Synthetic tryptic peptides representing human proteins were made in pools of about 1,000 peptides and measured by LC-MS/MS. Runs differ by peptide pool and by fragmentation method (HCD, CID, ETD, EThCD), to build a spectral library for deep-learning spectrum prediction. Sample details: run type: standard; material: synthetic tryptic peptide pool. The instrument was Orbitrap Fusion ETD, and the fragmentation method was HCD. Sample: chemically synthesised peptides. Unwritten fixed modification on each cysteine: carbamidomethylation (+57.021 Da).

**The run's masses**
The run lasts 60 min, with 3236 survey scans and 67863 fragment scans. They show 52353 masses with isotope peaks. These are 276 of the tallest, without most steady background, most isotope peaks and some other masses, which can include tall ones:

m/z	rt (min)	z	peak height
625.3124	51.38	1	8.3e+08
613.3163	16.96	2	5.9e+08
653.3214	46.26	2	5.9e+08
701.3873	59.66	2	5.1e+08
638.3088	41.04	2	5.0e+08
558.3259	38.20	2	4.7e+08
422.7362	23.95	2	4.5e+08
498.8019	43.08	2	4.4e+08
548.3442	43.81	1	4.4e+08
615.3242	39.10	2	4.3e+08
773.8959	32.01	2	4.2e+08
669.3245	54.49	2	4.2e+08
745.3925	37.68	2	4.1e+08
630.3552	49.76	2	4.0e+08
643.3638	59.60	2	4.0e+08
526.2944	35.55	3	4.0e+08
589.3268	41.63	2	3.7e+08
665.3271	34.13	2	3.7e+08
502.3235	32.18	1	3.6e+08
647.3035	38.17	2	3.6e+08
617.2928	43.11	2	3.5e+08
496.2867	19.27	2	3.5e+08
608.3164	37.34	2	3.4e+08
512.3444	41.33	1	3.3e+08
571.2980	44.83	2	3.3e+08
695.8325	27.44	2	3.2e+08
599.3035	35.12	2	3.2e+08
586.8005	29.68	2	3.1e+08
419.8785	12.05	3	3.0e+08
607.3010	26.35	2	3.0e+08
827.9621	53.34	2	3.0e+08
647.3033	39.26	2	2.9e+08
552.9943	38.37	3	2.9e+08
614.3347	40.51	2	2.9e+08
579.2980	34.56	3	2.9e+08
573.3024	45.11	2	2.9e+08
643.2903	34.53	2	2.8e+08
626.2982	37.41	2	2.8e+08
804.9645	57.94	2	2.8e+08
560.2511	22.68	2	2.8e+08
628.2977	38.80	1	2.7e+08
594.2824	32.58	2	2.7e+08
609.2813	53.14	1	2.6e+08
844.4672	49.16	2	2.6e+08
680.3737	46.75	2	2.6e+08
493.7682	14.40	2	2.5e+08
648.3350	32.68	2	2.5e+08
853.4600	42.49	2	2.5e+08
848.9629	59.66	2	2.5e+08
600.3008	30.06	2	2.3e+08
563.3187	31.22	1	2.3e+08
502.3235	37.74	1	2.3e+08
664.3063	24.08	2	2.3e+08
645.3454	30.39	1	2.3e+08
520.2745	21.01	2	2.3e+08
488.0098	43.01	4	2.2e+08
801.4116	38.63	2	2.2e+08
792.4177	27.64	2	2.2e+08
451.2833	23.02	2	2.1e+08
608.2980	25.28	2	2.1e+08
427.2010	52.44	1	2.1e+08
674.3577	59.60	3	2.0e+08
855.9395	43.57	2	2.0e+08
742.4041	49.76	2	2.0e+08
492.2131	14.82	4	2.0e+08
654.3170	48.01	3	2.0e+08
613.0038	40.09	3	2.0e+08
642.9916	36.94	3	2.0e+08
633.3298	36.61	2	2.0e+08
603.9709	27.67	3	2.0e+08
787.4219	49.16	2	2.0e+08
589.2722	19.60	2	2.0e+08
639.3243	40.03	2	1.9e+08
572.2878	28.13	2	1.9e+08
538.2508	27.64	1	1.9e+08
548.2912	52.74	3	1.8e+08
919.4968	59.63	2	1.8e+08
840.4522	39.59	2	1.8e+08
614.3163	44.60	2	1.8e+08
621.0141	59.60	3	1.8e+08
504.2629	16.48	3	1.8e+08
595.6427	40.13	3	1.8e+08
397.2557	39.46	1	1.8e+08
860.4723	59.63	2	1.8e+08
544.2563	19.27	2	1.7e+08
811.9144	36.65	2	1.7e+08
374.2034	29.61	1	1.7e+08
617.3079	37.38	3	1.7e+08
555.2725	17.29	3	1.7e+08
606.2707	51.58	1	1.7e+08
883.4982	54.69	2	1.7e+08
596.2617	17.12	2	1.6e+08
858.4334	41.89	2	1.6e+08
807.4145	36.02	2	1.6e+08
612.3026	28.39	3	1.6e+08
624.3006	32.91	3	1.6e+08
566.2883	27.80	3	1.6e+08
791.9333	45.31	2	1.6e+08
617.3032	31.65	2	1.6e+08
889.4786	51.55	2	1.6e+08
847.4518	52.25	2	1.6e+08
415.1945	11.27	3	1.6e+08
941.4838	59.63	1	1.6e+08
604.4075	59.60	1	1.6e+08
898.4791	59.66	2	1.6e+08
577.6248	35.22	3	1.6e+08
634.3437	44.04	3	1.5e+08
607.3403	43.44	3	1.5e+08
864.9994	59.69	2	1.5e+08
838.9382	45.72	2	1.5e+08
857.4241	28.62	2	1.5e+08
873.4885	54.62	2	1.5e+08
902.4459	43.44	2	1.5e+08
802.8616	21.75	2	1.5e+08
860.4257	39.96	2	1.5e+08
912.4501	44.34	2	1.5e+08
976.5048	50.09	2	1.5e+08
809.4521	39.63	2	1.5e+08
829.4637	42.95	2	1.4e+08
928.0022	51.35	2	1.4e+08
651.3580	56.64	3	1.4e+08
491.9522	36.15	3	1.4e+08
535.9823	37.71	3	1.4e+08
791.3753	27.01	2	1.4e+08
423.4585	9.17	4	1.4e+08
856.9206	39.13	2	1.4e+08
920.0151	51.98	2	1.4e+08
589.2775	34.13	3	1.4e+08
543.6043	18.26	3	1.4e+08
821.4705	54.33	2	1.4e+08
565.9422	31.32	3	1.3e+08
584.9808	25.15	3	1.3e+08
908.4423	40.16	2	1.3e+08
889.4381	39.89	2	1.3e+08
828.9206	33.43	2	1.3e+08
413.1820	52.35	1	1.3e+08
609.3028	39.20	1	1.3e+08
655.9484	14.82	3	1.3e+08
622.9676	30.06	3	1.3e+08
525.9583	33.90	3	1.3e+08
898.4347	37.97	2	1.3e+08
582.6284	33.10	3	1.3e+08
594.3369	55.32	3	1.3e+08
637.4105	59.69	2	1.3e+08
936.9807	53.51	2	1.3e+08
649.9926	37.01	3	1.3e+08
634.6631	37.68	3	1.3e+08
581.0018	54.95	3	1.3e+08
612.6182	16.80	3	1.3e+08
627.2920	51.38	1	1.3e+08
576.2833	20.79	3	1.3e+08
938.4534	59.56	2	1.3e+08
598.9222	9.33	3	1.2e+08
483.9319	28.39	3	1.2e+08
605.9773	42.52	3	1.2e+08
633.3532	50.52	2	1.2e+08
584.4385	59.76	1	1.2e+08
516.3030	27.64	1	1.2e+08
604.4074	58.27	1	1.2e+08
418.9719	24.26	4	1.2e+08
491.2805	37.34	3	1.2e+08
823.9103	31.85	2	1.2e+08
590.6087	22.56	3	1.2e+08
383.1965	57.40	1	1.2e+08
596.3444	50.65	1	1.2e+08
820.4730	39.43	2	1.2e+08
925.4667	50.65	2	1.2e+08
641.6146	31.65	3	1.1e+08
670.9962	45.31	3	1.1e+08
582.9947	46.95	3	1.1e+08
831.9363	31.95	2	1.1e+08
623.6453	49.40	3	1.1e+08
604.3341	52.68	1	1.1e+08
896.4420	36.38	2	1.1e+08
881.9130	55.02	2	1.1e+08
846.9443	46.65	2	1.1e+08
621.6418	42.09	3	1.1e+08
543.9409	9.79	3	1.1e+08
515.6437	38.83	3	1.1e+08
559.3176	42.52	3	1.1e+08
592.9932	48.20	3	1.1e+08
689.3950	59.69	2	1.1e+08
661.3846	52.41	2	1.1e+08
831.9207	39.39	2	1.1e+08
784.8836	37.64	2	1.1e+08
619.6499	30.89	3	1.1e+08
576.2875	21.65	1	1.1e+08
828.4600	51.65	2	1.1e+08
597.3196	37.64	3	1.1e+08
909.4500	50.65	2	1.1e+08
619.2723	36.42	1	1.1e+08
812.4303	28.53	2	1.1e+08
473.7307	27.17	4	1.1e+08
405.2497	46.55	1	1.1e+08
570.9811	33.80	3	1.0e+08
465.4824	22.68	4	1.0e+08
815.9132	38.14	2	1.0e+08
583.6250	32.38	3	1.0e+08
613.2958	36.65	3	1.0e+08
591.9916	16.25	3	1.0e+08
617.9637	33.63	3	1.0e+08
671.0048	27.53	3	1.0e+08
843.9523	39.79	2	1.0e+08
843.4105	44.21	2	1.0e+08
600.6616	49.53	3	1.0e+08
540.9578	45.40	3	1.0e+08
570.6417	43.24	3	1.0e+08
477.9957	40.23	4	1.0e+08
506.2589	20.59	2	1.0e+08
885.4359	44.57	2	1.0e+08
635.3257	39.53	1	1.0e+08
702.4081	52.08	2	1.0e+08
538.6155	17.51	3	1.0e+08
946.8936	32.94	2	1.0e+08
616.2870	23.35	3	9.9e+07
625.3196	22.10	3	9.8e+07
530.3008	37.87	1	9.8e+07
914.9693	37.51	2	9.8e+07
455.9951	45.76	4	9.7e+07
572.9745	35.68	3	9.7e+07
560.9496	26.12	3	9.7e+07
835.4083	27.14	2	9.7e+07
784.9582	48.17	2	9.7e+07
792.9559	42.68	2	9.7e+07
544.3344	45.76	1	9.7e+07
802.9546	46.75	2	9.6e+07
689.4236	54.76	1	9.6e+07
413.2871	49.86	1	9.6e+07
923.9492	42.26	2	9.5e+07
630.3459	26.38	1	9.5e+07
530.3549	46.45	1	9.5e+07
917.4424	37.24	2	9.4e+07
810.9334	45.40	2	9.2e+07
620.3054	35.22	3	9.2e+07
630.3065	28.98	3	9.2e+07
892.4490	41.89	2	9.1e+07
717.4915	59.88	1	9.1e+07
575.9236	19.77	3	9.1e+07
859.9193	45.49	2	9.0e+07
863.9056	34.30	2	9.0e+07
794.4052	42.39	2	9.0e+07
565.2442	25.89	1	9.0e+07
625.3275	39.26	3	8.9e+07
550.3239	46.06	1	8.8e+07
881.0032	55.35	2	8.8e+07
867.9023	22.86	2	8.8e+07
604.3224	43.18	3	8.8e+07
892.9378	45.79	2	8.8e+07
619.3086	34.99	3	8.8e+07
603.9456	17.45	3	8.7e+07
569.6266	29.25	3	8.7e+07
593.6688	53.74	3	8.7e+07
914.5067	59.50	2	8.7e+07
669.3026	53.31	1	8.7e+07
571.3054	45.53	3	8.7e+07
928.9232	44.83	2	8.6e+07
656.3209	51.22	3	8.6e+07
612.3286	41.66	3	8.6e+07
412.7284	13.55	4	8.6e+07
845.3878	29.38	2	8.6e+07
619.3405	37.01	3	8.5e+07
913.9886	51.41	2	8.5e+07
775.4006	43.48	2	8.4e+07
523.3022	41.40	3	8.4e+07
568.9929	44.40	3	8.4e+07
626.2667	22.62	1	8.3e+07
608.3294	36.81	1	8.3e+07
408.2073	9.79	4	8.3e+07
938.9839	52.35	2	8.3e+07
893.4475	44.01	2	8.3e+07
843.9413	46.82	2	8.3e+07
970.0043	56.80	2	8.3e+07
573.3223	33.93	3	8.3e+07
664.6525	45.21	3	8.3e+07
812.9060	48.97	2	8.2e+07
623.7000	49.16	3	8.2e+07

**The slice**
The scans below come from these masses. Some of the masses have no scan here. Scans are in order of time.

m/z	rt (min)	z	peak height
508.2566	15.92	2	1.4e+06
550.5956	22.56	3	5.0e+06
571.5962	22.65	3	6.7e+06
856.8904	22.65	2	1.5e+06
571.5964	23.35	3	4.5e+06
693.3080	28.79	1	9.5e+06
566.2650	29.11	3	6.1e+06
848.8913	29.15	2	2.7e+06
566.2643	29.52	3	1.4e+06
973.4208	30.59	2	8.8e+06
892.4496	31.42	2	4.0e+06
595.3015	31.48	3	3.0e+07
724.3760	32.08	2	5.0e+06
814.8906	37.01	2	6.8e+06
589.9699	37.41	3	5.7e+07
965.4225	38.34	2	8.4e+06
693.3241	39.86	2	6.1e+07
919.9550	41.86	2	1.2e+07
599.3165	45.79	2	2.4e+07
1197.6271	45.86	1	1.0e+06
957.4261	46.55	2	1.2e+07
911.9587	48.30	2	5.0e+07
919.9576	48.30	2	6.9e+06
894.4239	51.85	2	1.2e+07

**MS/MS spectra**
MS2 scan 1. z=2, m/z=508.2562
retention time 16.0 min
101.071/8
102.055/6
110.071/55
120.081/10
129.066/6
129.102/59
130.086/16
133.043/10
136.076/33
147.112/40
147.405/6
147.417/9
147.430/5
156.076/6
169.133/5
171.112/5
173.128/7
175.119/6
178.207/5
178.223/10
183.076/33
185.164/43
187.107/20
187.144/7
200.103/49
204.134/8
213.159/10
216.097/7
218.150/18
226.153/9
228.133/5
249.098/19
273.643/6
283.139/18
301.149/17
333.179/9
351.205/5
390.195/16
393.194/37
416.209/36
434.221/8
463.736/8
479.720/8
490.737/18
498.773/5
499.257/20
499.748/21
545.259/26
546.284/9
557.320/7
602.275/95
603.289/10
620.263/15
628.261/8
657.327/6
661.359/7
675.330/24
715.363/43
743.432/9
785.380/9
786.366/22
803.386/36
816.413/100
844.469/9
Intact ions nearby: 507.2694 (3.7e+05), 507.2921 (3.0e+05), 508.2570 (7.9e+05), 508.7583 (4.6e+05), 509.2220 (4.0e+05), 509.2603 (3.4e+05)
Interpretation: AQTIGPDDAK (confident, 99%)
Ion assignments: imm. Q 101.07, y1-H2O 129.10, y1-NH3 130.09, y1 147.11, int(IG) 171.11, b2-NH3 183.08, b2 200.10, y2 218.15, b3-H2O 283.14, b3 301.15, y3 333.18, y9-H2O²⁺ 463.74, precursor-H2O²⁺ 499.26, precursor-NH3²⁺ 499.75, y5 545.26, y6 602.28, y6 13C 603.29, y7 715.36, y8 816.41

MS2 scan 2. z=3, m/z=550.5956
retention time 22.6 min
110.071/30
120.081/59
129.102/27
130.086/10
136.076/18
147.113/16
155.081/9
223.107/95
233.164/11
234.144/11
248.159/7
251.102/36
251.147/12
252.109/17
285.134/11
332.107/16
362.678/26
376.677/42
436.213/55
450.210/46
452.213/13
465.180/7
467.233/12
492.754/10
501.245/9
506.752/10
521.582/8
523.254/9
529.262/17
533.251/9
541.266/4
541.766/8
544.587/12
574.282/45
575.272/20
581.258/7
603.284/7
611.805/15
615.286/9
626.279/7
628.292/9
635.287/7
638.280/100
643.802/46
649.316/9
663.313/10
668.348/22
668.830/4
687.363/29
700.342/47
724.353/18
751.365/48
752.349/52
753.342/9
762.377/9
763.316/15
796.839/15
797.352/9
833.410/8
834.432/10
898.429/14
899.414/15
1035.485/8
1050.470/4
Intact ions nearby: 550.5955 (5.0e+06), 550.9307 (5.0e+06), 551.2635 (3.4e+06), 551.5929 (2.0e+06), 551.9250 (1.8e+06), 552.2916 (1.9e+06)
Interpretation: SYLHNHFIGEGM[Oxidation]TK (confident, 99%)
Ion assignments: imm. H 110.07, imm. F 120.08, y1-H2O 129.10, y1-NH3 130.09, imm. Y 136.08, y1 147.11, a2 223.11, y2 248.16, b2 251.10, int(LH) 251.15, int(HN) 252.11, int(HF) 285.13, b6²⁺ 376.68, b7²⁺ 450.21, y4 452.21, y12³⁺ 467.23, b4 501.25, b8²⁺ 506.75, y13³⁺ 521.58, precursor-CH4SO³⁺ 529.26, precursor-H2O³⁺ 544.59, y6-CH4SO 574.28, y10²⁺ 575.27, y5 581.26, y11-CH4SO²⁺ 611.81, b5 615.29, b11²⁺ 628.29, y11-NH3²⁺ 635.29, y6 638.28, y11²⁺ 643.80, y12-CH4SO²⁺ 668.35, y7-CH4SO 687.36, y12²⁺ 700.34, a6 724.35, y7 751.37, b6 752.35, b6 13C 753.34, y8-CH4SO 834.43, y8 898.43, b7 899.41, y9 1035.49

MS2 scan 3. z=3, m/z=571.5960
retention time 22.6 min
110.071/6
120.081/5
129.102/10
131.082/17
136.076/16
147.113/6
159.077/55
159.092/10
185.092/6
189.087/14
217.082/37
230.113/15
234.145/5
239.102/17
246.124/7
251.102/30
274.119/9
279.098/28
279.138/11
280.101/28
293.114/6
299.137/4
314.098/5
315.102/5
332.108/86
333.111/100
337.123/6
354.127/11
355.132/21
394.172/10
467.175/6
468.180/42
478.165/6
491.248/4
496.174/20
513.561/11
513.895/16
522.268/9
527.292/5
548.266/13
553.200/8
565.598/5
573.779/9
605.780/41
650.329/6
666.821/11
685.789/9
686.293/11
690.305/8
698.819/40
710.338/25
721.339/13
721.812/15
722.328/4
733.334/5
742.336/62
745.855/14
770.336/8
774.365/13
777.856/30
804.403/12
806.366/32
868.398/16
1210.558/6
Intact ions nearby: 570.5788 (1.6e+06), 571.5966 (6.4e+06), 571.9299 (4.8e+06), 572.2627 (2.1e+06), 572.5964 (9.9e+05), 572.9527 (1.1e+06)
Interpretation: GASWTDNIM[Oxidation]AQKCSK (fairly confident, 90%)
Ion assignments: y1-H2O 129.10, y1 147.11, imm. W 159.09, y2 234.15, y3 394.17, y8²⁺ 491.25, y4 522.27, y9²⁺ 548.27, precursor-H2O³⁺ 565.60, y10-CH4SO²⁺ 573.78, y10²⁺ 605.78, y5 650.33, y7-CH4SO 804.40, y7 868.40, y10 1210.56

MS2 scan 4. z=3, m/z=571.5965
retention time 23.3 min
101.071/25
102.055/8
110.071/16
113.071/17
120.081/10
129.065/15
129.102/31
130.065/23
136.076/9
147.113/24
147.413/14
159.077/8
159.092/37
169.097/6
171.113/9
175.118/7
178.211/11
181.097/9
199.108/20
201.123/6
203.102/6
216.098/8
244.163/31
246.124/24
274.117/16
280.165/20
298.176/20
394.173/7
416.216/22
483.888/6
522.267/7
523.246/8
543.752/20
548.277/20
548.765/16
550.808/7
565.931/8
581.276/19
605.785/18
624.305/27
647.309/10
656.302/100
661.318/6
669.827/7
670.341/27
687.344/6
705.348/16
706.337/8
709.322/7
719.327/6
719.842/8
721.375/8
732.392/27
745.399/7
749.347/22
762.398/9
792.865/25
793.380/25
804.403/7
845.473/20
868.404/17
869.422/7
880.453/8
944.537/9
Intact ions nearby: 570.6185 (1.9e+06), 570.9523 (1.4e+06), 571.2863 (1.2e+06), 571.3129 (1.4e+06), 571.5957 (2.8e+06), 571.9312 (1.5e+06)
Same precursor as scan 3. The peaks in common include that scan's y1, y3, y4, y7, y9²⁺ and y10²⁺.
Interpretation: GASWTDNIM[Oxidation]AQKCSK (confident, 99%)
Ion assignments: a2 101.07, b2 129.07, y1-H2O 129.10, y1 147.11, imm. W 159.09, b3 216.10, y3 394.17, y4 522.27, y9²⁺ 548.28, precursor-NH3³⁺ 565.93, y10²⁺ 605.79, y11-CH4SO²⁺ 624.31, y11-H2O²⁺ 647.31, y11²⁺ 656.30, y6 721.38, y12²⁺ 749.35, y13²⁺ 792.87, y7-CH4SO 804.40, y7 868.40, y7 13C 869.42

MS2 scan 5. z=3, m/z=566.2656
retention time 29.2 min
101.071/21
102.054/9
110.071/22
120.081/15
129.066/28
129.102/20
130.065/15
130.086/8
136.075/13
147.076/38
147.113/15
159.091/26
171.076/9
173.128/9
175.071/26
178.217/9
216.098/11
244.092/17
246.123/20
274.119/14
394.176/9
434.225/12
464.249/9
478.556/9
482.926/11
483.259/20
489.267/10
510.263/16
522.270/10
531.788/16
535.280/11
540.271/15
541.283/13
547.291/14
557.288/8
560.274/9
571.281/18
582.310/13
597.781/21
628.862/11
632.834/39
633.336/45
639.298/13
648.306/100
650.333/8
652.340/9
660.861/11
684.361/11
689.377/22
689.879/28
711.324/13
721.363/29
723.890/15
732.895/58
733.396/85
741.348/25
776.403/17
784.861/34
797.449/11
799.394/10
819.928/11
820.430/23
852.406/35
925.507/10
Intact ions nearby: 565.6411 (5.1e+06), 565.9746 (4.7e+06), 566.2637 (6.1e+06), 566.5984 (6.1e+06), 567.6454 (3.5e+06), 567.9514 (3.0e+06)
Compared with scan 3, this peptide measures about 15.99 Da lighter. Recurring here: scan 3's y1, y3, y4 and y5. Shifted by that mass, divided by the ion's charge: scan 3's y7 to 852.41, y9²⁺ to 540.27, y10²⁺ to 597.78.
Interpretation: GASWTDNIMAQKCSK (confident, 99%)
Ion assignments: a2 101.07, b2 129.07, y1-H2O 129.10, y1-NH3 130.09, y1 147.11, imm. W 159.09, b3 216.10, y3 394.18, y4 522.27, y9²⁺ 540.27, y10²⁺ 597.78, y11-H2O²⁺ 639.30, y11²⁺ 648.31, y5 650.33, y6 721.36, y12²⁺ 741.35, y13²⁺ 784.86, y7 852.41

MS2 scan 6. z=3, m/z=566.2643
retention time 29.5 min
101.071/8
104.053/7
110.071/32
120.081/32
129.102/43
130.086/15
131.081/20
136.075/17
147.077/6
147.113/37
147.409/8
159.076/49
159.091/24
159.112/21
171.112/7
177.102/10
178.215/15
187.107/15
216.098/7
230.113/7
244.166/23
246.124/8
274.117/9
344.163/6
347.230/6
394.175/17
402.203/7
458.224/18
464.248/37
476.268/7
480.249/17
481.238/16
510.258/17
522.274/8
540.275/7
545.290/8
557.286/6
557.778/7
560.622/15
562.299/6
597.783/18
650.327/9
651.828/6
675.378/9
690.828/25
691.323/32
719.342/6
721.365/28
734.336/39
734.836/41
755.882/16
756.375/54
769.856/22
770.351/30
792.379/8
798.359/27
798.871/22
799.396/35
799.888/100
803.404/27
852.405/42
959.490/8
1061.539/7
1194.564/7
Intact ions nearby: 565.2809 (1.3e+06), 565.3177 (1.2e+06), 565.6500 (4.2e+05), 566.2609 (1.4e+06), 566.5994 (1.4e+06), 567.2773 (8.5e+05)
Same precursor as scan 5 and at about the same time. The peaks in common include scan 5's y1, y3, y4, y5, y6, y7, y9²⁺ and y10²⁺.
Interpretation: GASWTDNIMAQKCSK (confident, 99%)
Ion assignments: a2 101.07, imm. M 104.05, y1-H2O 129.10, y1-NH3 130.09, y1 147.11, imm. W 159.09, b3 216.10, y3 394.18, y4 522.27, y9²⁺ 540.28, y10²⁺ 597.78, y5 650.33, y6 721.37, y7 852.41, y10 1194.56

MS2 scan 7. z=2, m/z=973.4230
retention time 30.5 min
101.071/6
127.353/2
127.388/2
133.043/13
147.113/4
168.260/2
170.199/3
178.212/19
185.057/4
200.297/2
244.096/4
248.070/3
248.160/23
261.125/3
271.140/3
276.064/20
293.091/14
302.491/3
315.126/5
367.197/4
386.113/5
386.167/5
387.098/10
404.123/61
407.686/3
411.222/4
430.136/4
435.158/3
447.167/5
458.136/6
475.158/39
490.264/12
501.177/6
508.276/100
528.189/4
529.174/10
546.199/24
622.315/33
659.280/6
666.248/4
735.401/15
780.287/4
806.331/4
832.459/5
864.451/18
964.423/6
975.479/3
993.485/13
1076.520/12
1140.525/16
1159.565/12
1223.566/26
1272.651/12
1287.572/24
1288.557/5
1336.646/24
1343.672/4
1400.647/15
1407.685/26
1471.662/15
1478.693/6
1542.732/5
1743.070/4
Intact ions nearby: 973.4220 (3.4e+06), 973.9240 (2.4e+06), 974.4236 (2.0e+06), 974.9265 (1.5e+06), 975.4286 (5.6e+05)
Interpretation: CDQAALM[Oxidation]M[Oxidation]EELNPYTK (confident, 99%)
Ion assignments: imm. Q 101.07, a1 133.04, y1 147.11, int(DQ) 244.10, a2 248.07, y2 248.16, int(LM[Oxidation]) 261.13, int(QAA) 271.14, b2 276.06, int(DQA) 315.13, b3-H2O 386.11, int(DQAA) 386.17, b3-NH3 387.10, b3 404.12, y3 411.22, a4 447.17, b4-NH3 458.14, b4 475.16, y4-H2O 490.26, y4 508.28, b5-H2O 528.19, b5-NH3 529.17, b5 546.20, y5 622.32, b6 659.28, y6 735.40, b7 806.33, y7 864.45, precursor-H2O²⁺ 964.42, y8-H2O 975.48, y8 993.49, y9-CH4SO 1076.52, y9 1140.53, y10-CH4SO 1223.57, y10 1287.57, y10 13C 1288.56, y11-CH4SO 1336.65, y11 1400.65, y12-CH4SO 1407.69, y12 1471.66, y13 1542.73

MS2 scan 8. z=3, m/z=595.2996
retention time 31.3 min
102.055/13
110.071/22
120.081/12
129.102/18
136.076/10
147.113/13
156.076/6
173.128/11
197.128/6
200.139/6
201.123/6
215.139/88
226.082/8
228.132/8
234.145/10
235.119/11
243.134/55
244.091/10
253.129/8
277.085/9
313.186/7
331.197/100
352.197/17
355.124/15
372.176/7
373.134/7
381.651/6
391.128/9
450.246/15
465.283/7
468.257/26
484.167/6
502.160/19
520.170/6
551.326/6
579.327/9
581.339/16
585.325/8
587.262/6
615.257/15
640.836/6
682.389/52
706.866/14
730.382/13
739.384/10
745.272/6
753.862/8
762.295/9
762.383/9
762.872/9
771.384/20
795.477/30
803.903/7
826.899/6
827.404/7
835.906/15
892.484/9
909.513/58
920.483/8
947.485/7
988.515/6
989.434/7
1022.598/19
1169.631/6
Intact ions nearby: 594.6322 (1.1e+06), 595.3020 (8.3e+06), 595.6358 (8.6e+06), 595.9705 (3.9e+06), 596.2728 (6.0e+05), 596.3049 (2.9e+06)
Interpretation: LEENEM[Oxidation]INLTLHPSK (confident, 99%)
Ion assignments: imm. E 102.06, imm. H 110.07, y1-H2O 129.10, y1 147.11, int(IN-CO) 200.14, a2 215.14, int(EN-H2O) 226.08, int(IN) 228.13, y2 234.15, int(HP) 235.12, b2 243.13, int(EN) 244.09, int(EM[Oxidation]) 277.09, y3-H2O 313.19, y3 331.20, int(TLH) 352.20, int(EEN-H2O) 355.12, b3 372.18, int(EEN) 373.13, int(NEM[Oxidation]) 391.13, y4-H2O 450.25, int(LTLH) 465.28, y4 468.26, int(ENEM[Oxidation]) 520.17, y5 581.34, y10²⁺ 585.33, a5 587.26, b5 615.26, y11-H2O²⁺ 640.84, y6 682.39, y12²⁺ 706.87, y13-CH4SO²⁺ 739.38, b6-NH3 745.27, b6 762.30, y13-H2O²⁺ 762.38, y13-NH3²⁺ 762.87, y13²⁺ 771.38, y7 795.48, y14-CH4SO²⁺ 803.90, y14-H2O²⁺ 826.90, y14-H2O²⁺ 13C 827.40, y14²⁺ 835.91, y8-NH3 892.48, y8 909.51, y9 1022.60, y10 1169.63

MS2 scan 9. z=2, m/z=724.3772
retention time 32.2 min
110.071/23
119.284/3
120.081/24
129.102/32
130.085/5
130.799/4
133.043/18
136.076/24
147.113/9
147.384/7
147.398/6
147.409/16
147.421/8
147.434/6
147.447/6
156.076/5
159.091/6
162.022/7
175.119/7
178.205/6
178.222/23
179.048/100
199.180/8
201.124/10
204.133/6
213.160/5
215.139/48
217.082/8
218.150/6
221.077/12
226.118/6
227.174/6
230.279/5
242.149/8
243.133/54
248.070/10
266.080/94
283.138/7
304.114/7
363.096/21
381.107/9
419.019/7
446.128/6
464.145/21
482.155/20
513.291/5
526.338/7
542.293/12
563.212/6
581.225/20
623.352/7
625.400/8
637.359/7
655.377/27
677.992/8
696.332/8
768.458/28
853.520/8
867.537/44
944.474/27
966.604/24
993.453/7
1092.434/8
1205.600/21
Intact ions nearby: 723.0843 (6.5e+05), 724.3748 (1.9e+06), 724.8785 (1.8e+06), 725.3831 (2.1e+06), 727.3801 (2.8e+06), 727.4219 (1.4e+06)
Interpretation: IENGKLIVVTDSC (confident, 99%)
Ion assignments: imm. C(cam) 133.04, y1 179.05, int(LI-CO) 199.18, int(VT) 201.12, int(IV) 213.16, a2 215.14, int(TD) 217.08, int(LI) 227.17, b2 243.13, y2-H2O 248.07, y2 266.08, int(TDS) 304.11, y3-H2O 363.10, y3 381.11, y4-H2O 464.15, y4 482.16, b5 542.29, y5-H2O 563.21, y5 581.23, b6-H2O 637.36, b6 655.38, b7 768.46, b8 867.54, b9 966.60

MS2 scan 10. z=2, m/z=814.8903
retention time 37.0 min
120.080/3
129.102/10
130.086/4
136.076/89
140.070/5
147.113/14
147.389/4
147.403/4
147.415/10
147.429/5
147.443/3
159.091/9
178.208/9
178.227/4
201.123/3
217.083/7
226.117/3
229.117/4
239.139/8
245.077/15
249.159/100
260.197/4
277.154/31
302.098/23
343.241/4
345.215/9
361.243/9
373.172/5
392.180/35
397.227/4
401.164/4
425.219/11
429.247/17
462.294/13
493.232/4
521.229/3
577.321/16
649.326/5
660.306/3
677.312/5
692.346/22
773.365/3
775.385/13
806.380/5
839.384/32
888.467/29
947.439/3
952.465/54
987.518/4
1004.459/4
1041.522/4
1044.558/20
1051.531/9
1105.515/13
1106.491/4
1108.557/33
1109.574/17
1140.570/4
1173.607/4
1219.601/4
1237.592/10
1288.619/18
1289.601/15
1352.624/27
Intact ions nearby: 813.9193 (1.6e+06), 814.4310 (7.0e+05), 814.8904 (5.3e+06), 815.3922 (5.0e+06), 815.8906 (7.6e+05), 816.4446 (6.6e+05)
Interpretation: YLDEGVLM[Oxidation]DDTTLK (confident, 99%)
Ion assignments: y1-H2O 129.10, y1-NH3 130.09, imm. Y 136.08, y1 147.11, int(LD-CO) 201.12, int(DT) 217.08, int(LD) 229.12, int(DE) 245.08, a2 249.16, y2 260.20, b2 277.15, int(DEG) 302.10, y3 361.24, b3 392.18, int(DEGV) 401.16, y4 462.29, a4 493.23, b4 521.23, y5 577.32, a6 649.33, b6 677.31, y6 692.35, y7-CH4SO 775.39, precursor-NH3²⁺ 806.38, y7 839.38, y8-CH4SO 888.47, y8 952.47, y10-CH4SO 1044.56, y9 1051.53, y10 1108.56, y10 13C 1109.57, y11-CH4SO 1173.61, y11-H2O 1219.60, y11 1237.59, y12-CH4SO 1288.62, y12 1352.62

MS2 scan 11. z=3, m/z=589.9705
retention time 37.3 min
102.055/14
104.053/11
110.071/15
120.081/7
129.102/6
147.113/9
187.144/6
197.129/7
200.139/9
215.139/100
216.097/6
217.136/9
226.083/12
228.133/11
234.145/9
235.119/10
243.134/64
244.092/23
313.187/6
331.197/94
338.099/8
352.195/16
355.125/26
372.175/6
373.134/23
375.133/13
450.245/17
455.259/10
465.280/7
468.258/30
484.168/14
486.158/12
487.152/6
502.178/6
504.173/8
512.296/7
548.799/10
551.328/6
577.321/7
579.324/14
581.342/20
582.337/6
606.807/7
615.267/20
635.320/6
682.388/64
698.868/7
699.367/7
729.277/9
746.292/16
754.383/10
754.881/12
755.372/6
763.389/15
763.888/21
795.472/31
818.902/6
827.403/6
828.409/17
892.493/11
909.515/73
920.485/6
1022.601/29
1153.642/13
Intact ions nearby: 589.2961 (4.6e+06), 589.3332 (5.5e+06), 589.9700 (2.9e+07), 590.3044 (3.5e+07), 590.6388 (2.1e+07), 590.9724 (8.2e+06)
Against scan 8, the neutral mass is about 15.99 Da lighter. Shared peaks include scan 8's y2, y3, y4, y5, y6, y7, y8 and y9. Moved by the same mass, divided by the ion's charge: scan 8's b6 to 746.29, y10 to 1153.64, y10²⁺ to 577.32, y12²⁺ to 698.87, y13²⁺ to 763.39.
Interpretation: LEENEMINLTLHPSK (confident, 99%)
Ion assignments: imm. E 102.06, imm. M 104.05, imm. H 110.07, y1-H2O 129.10, y1 147.11, int(IN-CO) 200.14, a2 215.14, int(EN-CO) 216.10, int(EN-H2O) 226.08, int(IN) 228.13, y2 234.15, int(HP) 235.12, b2 243.13, int(EN) 244.09, y3-H2O 313.19, y3 331.20, int(TLH) 352.20, int(EEN-H2O) 355.13, b3 372.18, int(EEN) 373.13, int(NEM) 375.13, y4-H2O 450.25, y8²⁺ 455.26, int(LTLH) 465.28, y4 468.26, int(EENE) 502.18, int(ENEM) 504.17, y10²⁺ 577.32, y5 581.34, y5 13C 582.34, b5 615.27, y6 682.39, y12²⁺ 698.87, y12²⁺ 13C 699.37, b6-NH3 729.28, b6 746.29, y13-H2O²⁺ 754.38, y13-NH3²⁺ 754.88, y13-NH3²⁺ 13C 755.37, y13²⁺ 763.39, y13²⁺ 13C 763.89, y7 795.47, y14-H2O²⁺ 818.90, y8-NH3 892.49, y8 909.52, y9 1022.60, y10 1153.64

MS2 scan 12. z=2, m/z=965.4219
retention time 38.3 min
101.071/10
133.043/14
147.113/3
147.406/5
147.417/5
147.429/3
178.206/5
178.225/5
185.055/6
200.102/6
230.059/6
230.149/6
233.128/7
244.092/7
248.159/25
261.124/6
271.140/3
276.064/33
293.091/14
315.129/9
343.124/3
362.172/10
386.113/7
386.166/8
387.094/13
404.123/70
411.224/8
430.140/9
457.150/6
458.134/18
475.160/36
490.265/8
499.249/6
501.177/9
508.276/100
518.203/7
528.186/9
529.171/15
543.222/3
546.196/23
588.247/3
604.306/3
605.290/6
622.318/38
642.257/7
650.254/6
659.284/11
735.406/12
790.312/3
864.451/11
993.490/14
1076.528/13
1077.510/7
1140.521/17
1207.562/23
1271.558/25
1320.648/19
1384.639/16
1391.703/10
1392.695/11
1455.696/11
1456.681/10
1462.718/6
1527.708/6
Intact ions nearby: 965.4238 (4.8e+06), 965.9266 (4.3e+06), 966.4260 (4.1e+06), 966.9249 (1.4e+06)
Relative to scan 7, this peptide measures about 16.00 Da lighter. Recurring here: scan 7's y2, y3, y4, y5, y6, y7, y8 and y9. Moved by the same mass: scan 7's b7 to 790.31, y10 to 1271.56, y11 to 1384.64.
Interpretation: CDQAALMM[Oxidation]EELNPYTK (confident, 99%)
Ion assignments: imm. Q 101.07, a1 133.04, y1 147.11, int(QA) 200.10, y2-H2O 230.15, int(PY-CO) 233.13, int(DQ) 244.09, y2 248.16, int(PY) 261.12, int(QAA) 271.14, b2 276.06, int(DQA) 315.13, int(PYT) 362.17, b3-H2O 386.11, int(DQAA) 386.17, b3-NH3 387.09, b3 404.12, y3 411.22, b4-H2O 457.15, b4-NH3 458.13, b4 475.16, y4-H2O 490.27, y4 508.28, a5 518.20, b5-H2O 528.19, b5-NH3 529.17, b5 546.20, y5-H2O 604.31, y5-NH3 605.29, y5 622.32, b6-NH3 642.26, b6 659.28, y6 735.41, b7 790.31, y7 864.45, y8 993.49, y9-CH4SO 1076.53, y9 1140.52, y10-CH4SO 1207.56, y10 1271.56, y11-CH4SO 1320.65, y11 1384.64, y12-CH4SO 1391.70, y12-CH4SO 13C 1392.70, y12 1455.70, y12 13C 1456.68, y13-CH4SO 1462.72

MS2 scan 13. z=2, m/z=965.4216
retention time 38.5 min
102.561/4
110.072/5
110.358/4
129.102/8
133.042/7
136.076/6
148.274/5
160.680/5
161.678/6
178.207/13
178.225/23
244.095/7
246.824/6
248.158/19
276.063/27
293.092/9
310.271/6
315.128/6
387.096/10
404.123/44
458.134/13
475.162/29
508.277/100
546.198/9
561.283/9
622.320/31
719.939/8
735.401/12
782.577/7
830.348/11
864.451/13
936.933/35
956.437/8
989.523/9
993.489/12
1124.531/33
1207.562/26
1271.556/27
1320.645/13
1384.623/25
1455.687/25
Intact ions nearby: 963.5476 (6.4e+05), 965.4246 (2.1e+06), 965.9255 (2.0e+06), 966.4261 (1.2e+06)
Same precursor as scan 12 and at about the same time. A modification may sit on another residue here, which would move the fragments between the two sites. Recurring here: scan 12's y2, y4, y5, y6, y7, y8, y10 and y12.
Interpretation: CDQAALM[Oxidation]MEELNPYTK (fairly confident, 95%)
Ion assignments: y1-H2O 129.10, a1 133.04, imm. Y 136.08, int(DQ) 244.10, y2 248.16, b2 276.06, int(DQA) 315.13, b3-NH3 387.10, b3 404.12, b4-NH3 458.13, b4 475.16, y4 508.28, b5 546.20, y5 622.32, y6 735.40, y7 864.45, y8 993.49, y9 1124.53, y10-CH4SO 1207.56, y10 1271.56, y11-CH4SO 1320.65, y12 1455.69

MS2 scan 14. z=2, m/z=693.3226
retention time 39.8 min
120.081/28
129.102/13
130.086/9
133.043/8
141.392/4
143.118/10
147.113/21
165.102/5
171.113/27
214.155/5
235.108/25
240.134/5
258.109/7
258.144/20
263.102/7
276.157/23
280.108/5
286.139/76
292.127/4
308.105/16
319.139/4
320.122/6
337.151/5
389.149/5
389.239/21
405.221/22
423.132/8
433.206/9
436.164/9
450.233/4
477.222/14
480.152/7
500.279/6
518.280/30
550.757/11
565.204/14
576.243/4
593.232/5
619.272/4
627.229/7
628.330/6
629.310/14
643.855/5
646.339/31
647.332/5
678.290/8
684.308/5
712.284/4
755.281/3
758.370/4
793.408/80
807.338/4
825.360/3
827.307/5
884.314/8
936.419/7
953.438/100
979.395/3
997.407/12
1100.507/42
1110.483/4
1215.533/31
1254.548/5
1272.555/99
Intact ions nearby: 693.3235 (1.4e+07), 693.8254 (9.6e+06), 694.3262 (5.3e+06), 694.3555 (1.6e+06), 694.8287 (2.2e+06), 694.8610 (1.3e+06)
Interpretation: IGDFCFQEIEK (confident, 99%)
Ion assignments: imm. F 120.08, y1-H2O 129.10, y1-NH3 130.09, imm. C(cam) 133.04, a2 143.12, y1 147.11, b2 171.11, int(DF-CO) 235.11, int(QE) 258.11, a3 258.14, int(DF) 263.10, y2 276.16, int(FC-CO) 280.11, b3 286.14, int(FC) 308.11, int(GDF) 320.12, y3 389.24, int(DFC) 423.13, b4 433.21, int(CFQ) 436.16, y7²⁺ 477.22, int(GDFC) 480.15, y4 518.28, y8²⁺ 550.76, int(CFQE) 565.20, b5 593.23, y5-H2O 628.33, y5-NH3 629.31, y5 646.34, y5 13C 647.33, y6 793.41, y7-NH3 936.42, y7 953.44, b8-H2O 979.40, b8 997.41, y8 1100.51, b9 1110.48, y9 1215.53, y10-H2O 1254.55, y10 1272.56

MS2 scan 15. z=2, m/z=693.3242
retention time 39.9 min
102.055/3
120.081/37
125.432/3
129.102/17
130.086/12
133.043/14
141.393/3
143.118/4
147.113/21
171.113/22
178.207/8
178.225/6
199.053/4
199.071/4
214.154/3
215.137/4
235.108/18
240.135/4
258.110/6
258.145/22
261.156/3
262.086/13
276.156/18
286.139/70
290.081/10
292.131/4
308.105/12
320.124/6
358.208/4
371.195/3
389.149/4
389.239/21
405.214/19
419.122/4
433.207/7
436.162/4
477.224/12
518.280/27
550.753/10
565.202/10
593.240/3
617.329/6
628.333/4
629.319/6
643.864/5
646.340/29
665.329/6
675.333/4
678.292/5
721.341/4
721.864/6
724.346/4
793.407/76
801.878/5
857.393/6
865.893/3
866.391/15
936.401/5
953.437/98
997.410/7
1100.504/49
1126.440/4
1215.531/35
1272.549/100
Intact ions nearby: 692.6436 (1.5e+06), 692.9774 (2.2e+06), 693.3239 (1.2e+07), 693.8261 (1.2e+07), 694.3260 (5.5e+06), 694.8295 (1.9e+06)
Same precursor as scan 14 and at about the same time. Recurring here: scan 14's y5, y6, y7, y7²⁺, y8, y8²⁺, y9 and y10.
Interpretation: IGDFCFQEIEK (confident, 99%)
Ion assignments: imm. E 102.06, imm. F 120.08, y1-H2O 129.10, y1-NH3 130.09, imm. C(cam) 133.04, a2 143.12, y1 147.11, b2 171.11, int(QE) 258.11, a3 258.15, y2 276.16, b3 286.14, int(FC) 308.11, int(GDF) 320.12, int(QEI) 371.20, y3 389.24, a4 405.21, b4 433.21, int(CFQ) 436.16, y7²⁺ 477.22, y4 518.28, y8²⁺ 550.75, int(CFQE) 565.20, b5 593.24, y5-H2O 628.33, y5-NH3 629.32, y5 646.34, y6 793.41, y7-NH3 936.40, y7 953.44, b8 997.41, y8 1100.50, y9 1215.53, y10 1272.55

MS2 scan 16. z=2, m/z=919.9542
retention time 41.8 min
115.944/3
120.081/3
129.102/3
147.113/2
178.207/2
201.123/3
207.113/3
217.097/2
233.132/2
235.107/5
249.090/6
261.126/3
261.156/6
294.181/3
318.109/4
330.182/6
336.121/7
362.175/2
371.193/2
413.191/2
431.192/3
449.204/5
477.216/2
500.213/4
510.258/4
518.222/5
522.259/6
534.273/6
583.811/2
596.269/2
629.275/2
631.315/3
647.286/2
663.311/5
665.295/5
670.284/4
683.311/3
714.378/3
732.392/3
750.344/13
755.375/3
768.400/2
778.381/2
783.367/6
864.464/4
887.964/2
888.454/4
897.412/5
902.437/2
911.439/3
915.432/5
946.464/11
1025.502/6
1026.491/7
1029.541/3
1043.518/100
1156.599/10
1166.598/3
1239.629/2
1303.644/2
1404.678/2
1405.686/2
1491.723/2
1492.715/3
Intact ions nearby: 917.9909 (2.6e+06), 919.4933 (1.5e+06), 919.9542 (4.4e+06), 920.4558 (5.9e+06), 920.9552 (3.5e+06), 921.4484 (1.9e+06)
Interpretation: FSISTM[Oxidation]LPPVSECINK (confident, 99%)
Ion assignments: imm. F 120.08, y1-H2O 129.10, y1 147.11, int(SI) 201.12, a2 207.11, b2-H2O 217.10, int(M[Oxidation]L-CO) 233.13, b2 235.11, int(TM[Oxidation]) 249.09, int(M[Oxidation]L) 261.13, y2 261.16, int(PPV) 294.18, int(STM[Oxidation]-H2O) 318.11, b3-H2O 330.18, int(STM[Oxidation]) 336.12, int(TM[Oxidation]L) 362.18, int(ISTM[Oxidation]) 449.20, int(PPVSE) 510.26, y9²⁺ 522.26, y4 534.27, y5 663.31, b6-H2O 665.30, int(PPVSEC) 670.28, b6 683.31, b7-CH4SO 732.39, y6 750.34, b7-H2O 778.38, precursor-CH4SO²⁺ 887.96, precursor-CH4SO²⁺ 13C 888.45, precursor-NH3²⁺ 911.44, y8 946.46, y9-H2O 1025.50, y9-NH3 1026.49, y9 1043.52, y10 1156.60, y11-CH4SO 1239.63, y11 1303.64, y12 1404.68, y12 13C 1405.69, y13 1491.72, y13 13C 1492.72

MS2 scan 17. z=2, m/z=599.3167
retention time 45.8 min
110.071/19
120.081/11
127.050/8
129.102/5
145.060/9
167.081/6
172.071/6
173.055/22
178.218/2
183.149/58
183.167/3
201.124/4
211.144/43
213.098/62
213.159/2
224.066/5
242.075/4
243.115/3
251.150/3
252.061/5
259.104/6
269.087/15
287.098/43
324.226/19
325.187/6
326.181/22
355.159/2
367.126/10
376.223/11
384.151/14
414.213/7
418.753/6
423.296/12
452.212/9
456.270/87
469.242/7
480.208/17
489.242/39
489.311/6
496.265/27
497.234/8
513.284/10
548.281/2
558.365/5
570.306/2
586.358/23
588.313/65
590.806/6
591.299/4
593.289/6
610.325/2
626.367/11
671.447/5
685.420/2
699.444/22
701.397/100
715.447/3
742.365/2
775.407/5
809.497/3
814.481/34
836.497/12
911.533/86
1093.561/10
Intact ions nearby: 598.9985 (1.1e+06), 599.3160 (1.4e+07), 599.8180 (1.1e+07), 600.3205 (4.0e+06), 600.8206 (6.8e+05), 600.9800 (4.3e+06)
Interpretation: DGNPIIVYLHG (confident, 99%)
Ion assignments: imm. H 110.07, a2 145.06, int(GN) 172.07, b2 173.06, int(PI-CO) 183.15, int(PI) 211.14, y2 213.10, int(IV) 213.16, int(LH) 251.15, a3 259.10, b3-H2O 269.09, b3 287.10, int(PII) 324.23, int(NPI) 325.19, y3 326.18, b4-NH3 367.13, int(IVY) 376.22, b4 384.15, int(YLH) 414.21, int(PIIV) 423.30, y8²⁺ 456.27, a5 469.24, b5-NH3 480.21, y4 489.24, int(IIVY) 489.31, b5 497.23, int(VYLH) 513.28, int(PIIVY) 586.36, y5 588.31, precursor-NH3²⁺ 590.81, precursor-NH3²⁺ 13C 591.30, b6-NH3 593.29, int(PIIVYL) 699.44, y6 701.40, y7 814.48, y8 911.53

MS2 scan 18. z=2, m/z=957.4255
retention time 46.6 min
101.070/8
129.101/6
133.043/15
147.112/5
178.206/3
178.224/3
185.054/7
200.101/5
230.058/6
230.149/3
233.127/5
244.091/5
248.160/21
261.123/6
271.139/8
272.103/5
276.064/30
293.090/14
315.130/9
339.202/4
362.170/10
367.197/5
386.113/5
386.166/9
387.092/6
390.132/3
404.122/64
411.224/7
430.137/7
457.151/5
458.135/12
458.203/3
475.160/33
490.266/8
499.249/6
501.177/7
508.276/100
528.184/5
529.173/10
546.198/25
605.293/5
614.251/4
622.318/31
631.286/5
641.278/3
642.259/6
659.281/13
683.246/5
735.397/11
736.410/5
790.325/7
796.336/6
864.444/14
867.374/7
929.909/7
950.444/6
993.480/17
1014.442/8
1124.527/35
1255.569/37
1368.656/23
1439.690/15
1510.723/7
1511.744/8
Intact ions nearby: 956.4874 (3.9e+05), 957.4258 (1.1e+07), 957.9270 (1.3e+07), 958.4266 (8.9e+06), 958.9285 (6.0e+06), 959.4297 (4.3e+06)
Compared with scan 13, this peptide measures about 15.99 Da lighter. The peaks in common include scan 13's b5, y2, y4, y5, y6, y7, y8 and y9. Shifted by that mass: that scan's y10 to 1255.57, y12 to 1439.69.
Interpretation: CDQAALMMEELNPYTK (confident, 99%)
Ion assignments: imm. Q 101.07, y1-H2O 129.10, a1 133.04, y1 147.11, int(QA) 200.10, y2-H2O 230.15, int(PY-CO) 233.13, int(DQ) 244.09, y2 248.16, int(PY) 261.12, int(QAA) 271.14, b2 276.06, int(DQA) 315.13, int(PYT) 362.17, b3-H2O 386.11, int(DQAA) 386.17, b3-NH3 387.09, int(MEE) 390.13, b3 404.12, y3 411.22, b4-H2O 457.15, b4-NH3 458.14, b4 475.16, y4-H2O 490.27, y4 508.28, b5-H2O 528.18, b5-NH3 529.17, b5 546.20, y5-NH3 605.29, y5 622.32, a6 631.29, b6-NH3 642.26, b6 659.28, y6 735.40, y6 13C 736.41, b7 790.33, y7 864.44, y8 993.48, y9 1124.53, y10 1255.57, y11 1368.66, y12 1439.69, y13 1510.72, y13 13C 1511.74

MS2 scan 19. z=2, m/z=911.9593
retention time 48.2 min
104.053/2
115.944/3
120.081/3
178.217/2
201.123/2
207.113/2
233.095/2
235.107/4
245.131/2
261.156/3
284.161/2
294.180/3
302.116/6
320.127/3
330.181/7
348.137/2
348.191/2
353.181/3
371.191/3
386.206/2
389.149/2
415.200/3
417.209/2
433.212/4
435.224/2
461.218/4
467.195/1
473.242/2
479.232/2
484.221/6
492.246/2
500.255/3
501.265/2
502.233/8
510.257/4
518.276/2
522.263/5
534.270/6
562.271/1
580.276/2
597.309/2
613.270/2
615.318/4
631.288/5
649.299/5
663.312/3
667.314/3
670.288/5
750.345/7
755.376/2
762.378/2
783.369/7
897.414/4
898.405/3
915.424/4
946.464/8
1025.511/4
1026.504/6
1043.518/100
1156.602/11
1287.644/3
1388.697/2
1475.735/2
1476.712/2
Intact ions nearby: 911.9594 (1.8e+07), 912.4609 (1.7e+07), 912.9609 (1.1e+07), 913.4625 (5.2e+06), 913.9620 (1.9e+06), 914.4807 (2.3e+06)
Compared with scan 16, this peptide measures about 15.99 Da lighter. The peaks in common include scan 16's y2, y4, y5, y6, y8, y9, y9²⁺ and y10. Shifted by that mass: that scan's b6 to 667.31, y11 to 1287.64, y12 to 1388.70, y13 to 1475.74.
Interpretation: FSISTMLPPVSECINK (confident, 99%)
Ion assignments: imm. M 104.05, imm. F 120.08, int(SI) 201.12, a2 207.11, int(TM) 233.10, b2 235.11, int(ML) 245.13, y2 261.16, int(PVS) 284.16, int(PPV) 294.18, int(STM-H2O) 302.12, int(STM) 320.13, b3-H2O 330.18, b3 348.19, b4-H2O 417.21, int(ISTM) 433.21, b4 435.22, int(PPVSE) 510.26, y9²⁺ 522.26, y4 534.27, b6-H2O 649.30, y5 663.31, b6 667.31, int(PPVSEC) 670.29, y6 750.35, b7-H2O 762.38, y8 946.46, y9-H2O 1025.51, y9 1043.52, y10 1156.60, y11 1287.64, y12 1388.70, y13 1475.74

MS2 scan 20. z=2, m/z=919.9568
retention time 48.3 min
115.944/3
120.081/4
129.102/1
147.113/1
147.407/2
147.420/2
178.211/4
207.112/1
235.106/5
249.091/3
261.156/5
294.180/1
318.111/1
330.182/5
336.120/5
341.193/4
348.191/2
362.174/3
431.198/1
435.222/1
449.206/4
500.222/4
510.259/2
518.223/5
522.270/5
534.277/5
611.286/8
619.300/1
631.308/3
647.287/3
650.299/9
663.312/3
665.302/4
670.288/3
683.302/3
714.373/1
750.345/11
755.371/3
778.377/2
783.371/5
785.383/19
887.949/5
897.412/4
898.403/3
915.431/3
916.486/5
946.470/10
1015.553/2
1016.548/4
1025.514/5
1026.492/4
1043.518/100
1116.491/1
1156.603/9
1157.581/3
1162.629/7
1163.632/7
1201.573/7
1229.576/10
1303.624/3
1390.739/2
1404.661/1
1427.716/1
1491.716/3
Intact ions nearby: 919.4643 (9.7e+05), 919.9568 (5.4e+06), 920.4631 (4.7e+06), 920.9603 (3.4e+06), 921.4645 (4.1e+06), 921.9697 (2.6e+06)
The same precursor as scan 16, but 7 min later. The peaks in common include that scan's y5, y6, y8, y9, y9²⁺, y10, y11 and y13.
Interpretation: FSISTM[Oxidation]LPPVSECINK (confident, 99%)
Ion assignments: imm. F 120.08, y1-H2O 129.10, y1 147.11, a2 207.11, b2 235.11, int(TM[Oxidation]) 249.09, y2 261.16, int(PPV) 294.18, int(STM[Oxidation]-H2O) 318.11, b3-H2O 330.18, int(STM[Oxidation]) 336.12, b3 348.19, int(TM[Oxidation]L) 362.17, b4 435.22, int(ISTM[Oxidation]) 449.21, int(PPVSE) 510.26, y9²⁺ 522.27, y4 534.28, b6-CH4SO 619.30, y5 663.31, b6-H2O 665.30, int(PPVSEC) 670.29, b6 683.30, y6 750.35, b7-H2O 778.38, precursor-CH4SO²⁺ 887.95, y8 946.47, y9-H2O 1025.51, y9-NH3 1026.49, y9 1043.52, y10 1156.60, y11 1303.62, y13-CH4SO 1427.72, y13 1491.72

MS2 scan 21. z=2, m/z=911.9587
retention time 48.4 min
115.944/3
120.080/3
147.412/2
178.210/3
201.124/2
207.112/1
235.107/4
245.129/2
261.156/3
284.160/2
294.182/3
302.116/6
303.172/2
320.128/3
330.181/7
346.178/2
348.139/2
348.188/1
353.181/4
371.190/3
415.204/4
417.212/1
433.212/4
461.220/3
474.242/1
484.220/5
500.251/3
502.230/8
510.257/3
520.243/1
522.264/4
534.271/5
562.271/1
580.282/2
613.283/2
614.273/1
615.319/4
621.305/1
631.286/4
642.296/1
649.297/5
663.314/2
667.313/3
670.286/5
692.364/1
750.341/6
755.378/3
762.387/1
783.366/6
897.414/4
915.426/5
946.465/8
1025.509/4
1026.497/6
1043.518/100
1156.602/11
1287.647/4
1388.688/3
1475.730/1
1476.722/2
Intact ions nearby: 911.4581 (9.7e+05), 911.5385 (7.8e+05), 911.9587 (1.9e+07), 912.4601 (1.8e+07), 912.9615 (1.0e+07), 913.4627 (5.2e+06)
The same precursor as scan 19 and at about the same time. Shared peaks include that scan's y6, y8, y9, y9²⁺, y10, y11, y12 and y13.
Interpretation: FSISTMLPPVSECINK (confident, 99%)
Ion assignments: imm. F 120.08, int(SI) 201.12, a2 207.11, b2 235.11, int(ML) 245.13, y2 261.16, int(PVS) 284.16, int(PPV) 294.18, int(STM-H2O) 302.12, int(STM) 320.13, b3-H2O 330.18, int(TML) 346.18, b3 348.19, b4-H2O 417.21, int(ISTM) 433.21, int(PPVSE) 510.26, y9²⁺ 522.26, y4 534.27, b6-H2O 649.30, y5 663.31, b6 667.31, int(PPVSEC) 670.29, y6 750.34, b7-H2O 762.39, y8 946.47, y9-H2O 1025.51, y9-NH3 1026.50, y9 1043.52, y10 1156.60, y11 1287.65, y12 1388.69, y13 1475.73

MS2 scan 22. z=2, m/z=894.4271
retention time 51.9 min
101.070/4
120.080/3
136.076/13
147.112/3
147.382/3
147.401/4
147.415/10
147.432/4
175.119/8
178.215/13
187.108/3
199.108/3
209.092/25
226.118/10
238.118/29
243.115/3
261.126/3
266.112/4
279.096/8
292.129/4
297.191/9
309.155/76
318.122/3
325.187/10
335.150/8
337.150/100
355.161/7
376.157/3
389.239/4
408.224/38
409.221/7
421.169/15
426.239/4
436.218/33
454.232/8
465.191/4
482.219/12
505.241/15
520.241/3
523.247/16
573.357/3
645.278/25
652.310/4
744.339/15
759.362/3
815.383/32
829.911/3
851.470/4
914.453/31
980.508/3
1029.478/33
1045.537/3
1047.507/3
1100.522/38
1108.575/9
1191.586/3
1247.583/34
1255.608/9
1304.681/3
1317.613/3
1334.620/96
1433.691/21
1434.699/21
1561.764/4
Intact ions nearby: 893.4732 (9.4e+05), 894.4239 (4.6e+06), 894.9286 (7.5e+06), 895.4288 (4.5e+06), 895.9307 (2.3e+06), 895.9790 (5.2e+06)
Interpretation: EPGAVSFADVAVYFCR (confident, 99%)
Ion assignments: imm. F 120.08, imm. Y 136.08, y1 175.12, int(VS) 187.11, a2 199.11, b2-H2O 209.09, int(PGA) 226.12, b3-H2O 266.11, y2-NH3 318.12, int(PGAV) 325.19, y2 335.15, b4-H2O 337.15, b4 355.16, int(SFAD) 421.17, a5 426.24, b5-H2O 436.22, b5 454.23, y3-NH3 465.19, y3 482.22, b6-H2O 523.25, y4 645.28, y5 744.34, b8 759.36, y6 815.38, y15²⁺ 829.91, y7 914.45, y8 1029.48, y9 1100.52, y10 1247.58, y11-NH3 1317.61, y11 1334.62, y12 1433.69, y12 13C 1434.70, y14 1561.76

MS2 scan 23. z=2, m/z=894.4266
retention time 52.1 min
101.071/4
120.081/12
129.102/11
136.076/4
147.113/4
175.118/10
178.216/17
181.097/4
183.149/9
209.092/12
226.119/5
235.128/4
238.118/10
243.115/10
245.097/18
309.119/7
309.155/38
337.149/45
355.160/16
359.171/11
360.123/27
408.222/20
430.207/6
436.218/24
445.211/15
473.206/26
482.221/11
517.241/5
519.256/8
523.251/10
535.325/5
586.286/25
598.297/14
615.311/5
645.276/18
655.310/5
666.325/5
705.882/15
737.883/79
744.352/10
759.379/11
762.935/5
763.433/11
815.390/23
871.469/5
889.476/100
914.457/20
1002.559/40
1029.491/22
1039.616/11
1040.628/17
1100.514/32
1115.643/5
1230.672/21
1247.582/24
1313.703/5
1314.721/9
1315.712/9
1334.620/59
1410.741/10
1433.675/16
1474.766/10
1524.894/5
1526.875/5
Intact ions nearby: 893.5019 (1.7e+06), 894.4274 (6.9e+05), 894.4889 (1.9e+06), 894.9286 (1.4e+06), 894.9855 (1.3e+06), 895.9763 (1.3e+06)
Same precursor as scan 22 and at about the same time. Recurring here: scan 22's y5, y6, y7, y8, y9, y10, y11 and y12.
Interpretation: EPGAVSFADVAVYFCR (confident, 99%)
Ion assignments: imm. F 120.08, imm. Y 136.08, y1 175.12, b2-H2O 209.09, int(PGA) 226.12, b4-H2O 337.15, b4 355.16, b5-H2O 436.22, y3 482.22, b6-H2O 523.25, y10-H2O²⁺ 615.31, y4 645.28, y5 744.35, b8 759.38, y6 815.39, y7 914.46, y8 1029.49, y9 1100.51, y10 1247.58, y11 1334.62, y12 1433.68

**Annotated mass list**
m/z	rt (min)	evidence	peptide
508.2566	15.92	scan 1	AQTIGPDDAK
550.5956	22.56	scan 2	SYLHNHFIGEGM[Oxidation]TK
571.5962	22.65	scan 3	GASWTDNIM[Oxidation]AQKCSK
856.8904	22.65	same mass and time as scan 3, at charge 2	GASWTDNIM[Oxidation]AQKCSK
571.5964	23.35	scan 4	GASWTDNIM[Oxidation]AQKCSK
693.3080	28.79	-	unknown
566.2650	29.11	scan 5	GASWTDNIMAQKCSK
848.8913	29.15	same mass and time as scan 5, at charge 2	GASWTDNIMAQKCSK
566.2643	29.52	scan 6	GASWTDNIMAQKCSK
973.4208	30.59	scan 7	CDQAALM[Oxidation]M[Oxidation]EELNPYTK
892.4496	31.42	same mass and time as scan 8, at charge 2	LEENEM[Oxidation]INLTLHPSK
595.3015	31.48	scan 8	LEENEM[Oxidation]INLTLHPSK
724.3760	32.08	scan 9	IENGKLIVVTDSC
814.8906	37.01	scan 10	YLDEGVLM[Oxidation]DDTTLK
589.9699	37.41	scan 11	LEENEMINLTLHPSK
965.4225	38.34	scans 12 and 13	CDQAALMM[Oxidation]EELNPYTK
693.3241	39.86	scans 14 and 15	IGDFCFQEIEK
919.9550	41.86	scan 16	FSISTM[Oxidation]LPPVSECINK
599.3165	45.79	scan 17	DGNPIIVYLHG
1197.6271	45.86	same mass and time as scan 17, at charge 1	DGNPIIVYLHG
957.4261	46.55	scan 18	CDQAALMMEELNPYTK
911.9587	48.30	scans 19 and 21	FSISTMLPPVSECINK
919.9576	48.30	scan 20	FSISTM[Oxidation]LPPVSECINK
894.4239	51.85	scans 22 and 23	EPGAVSFADVAVYFCR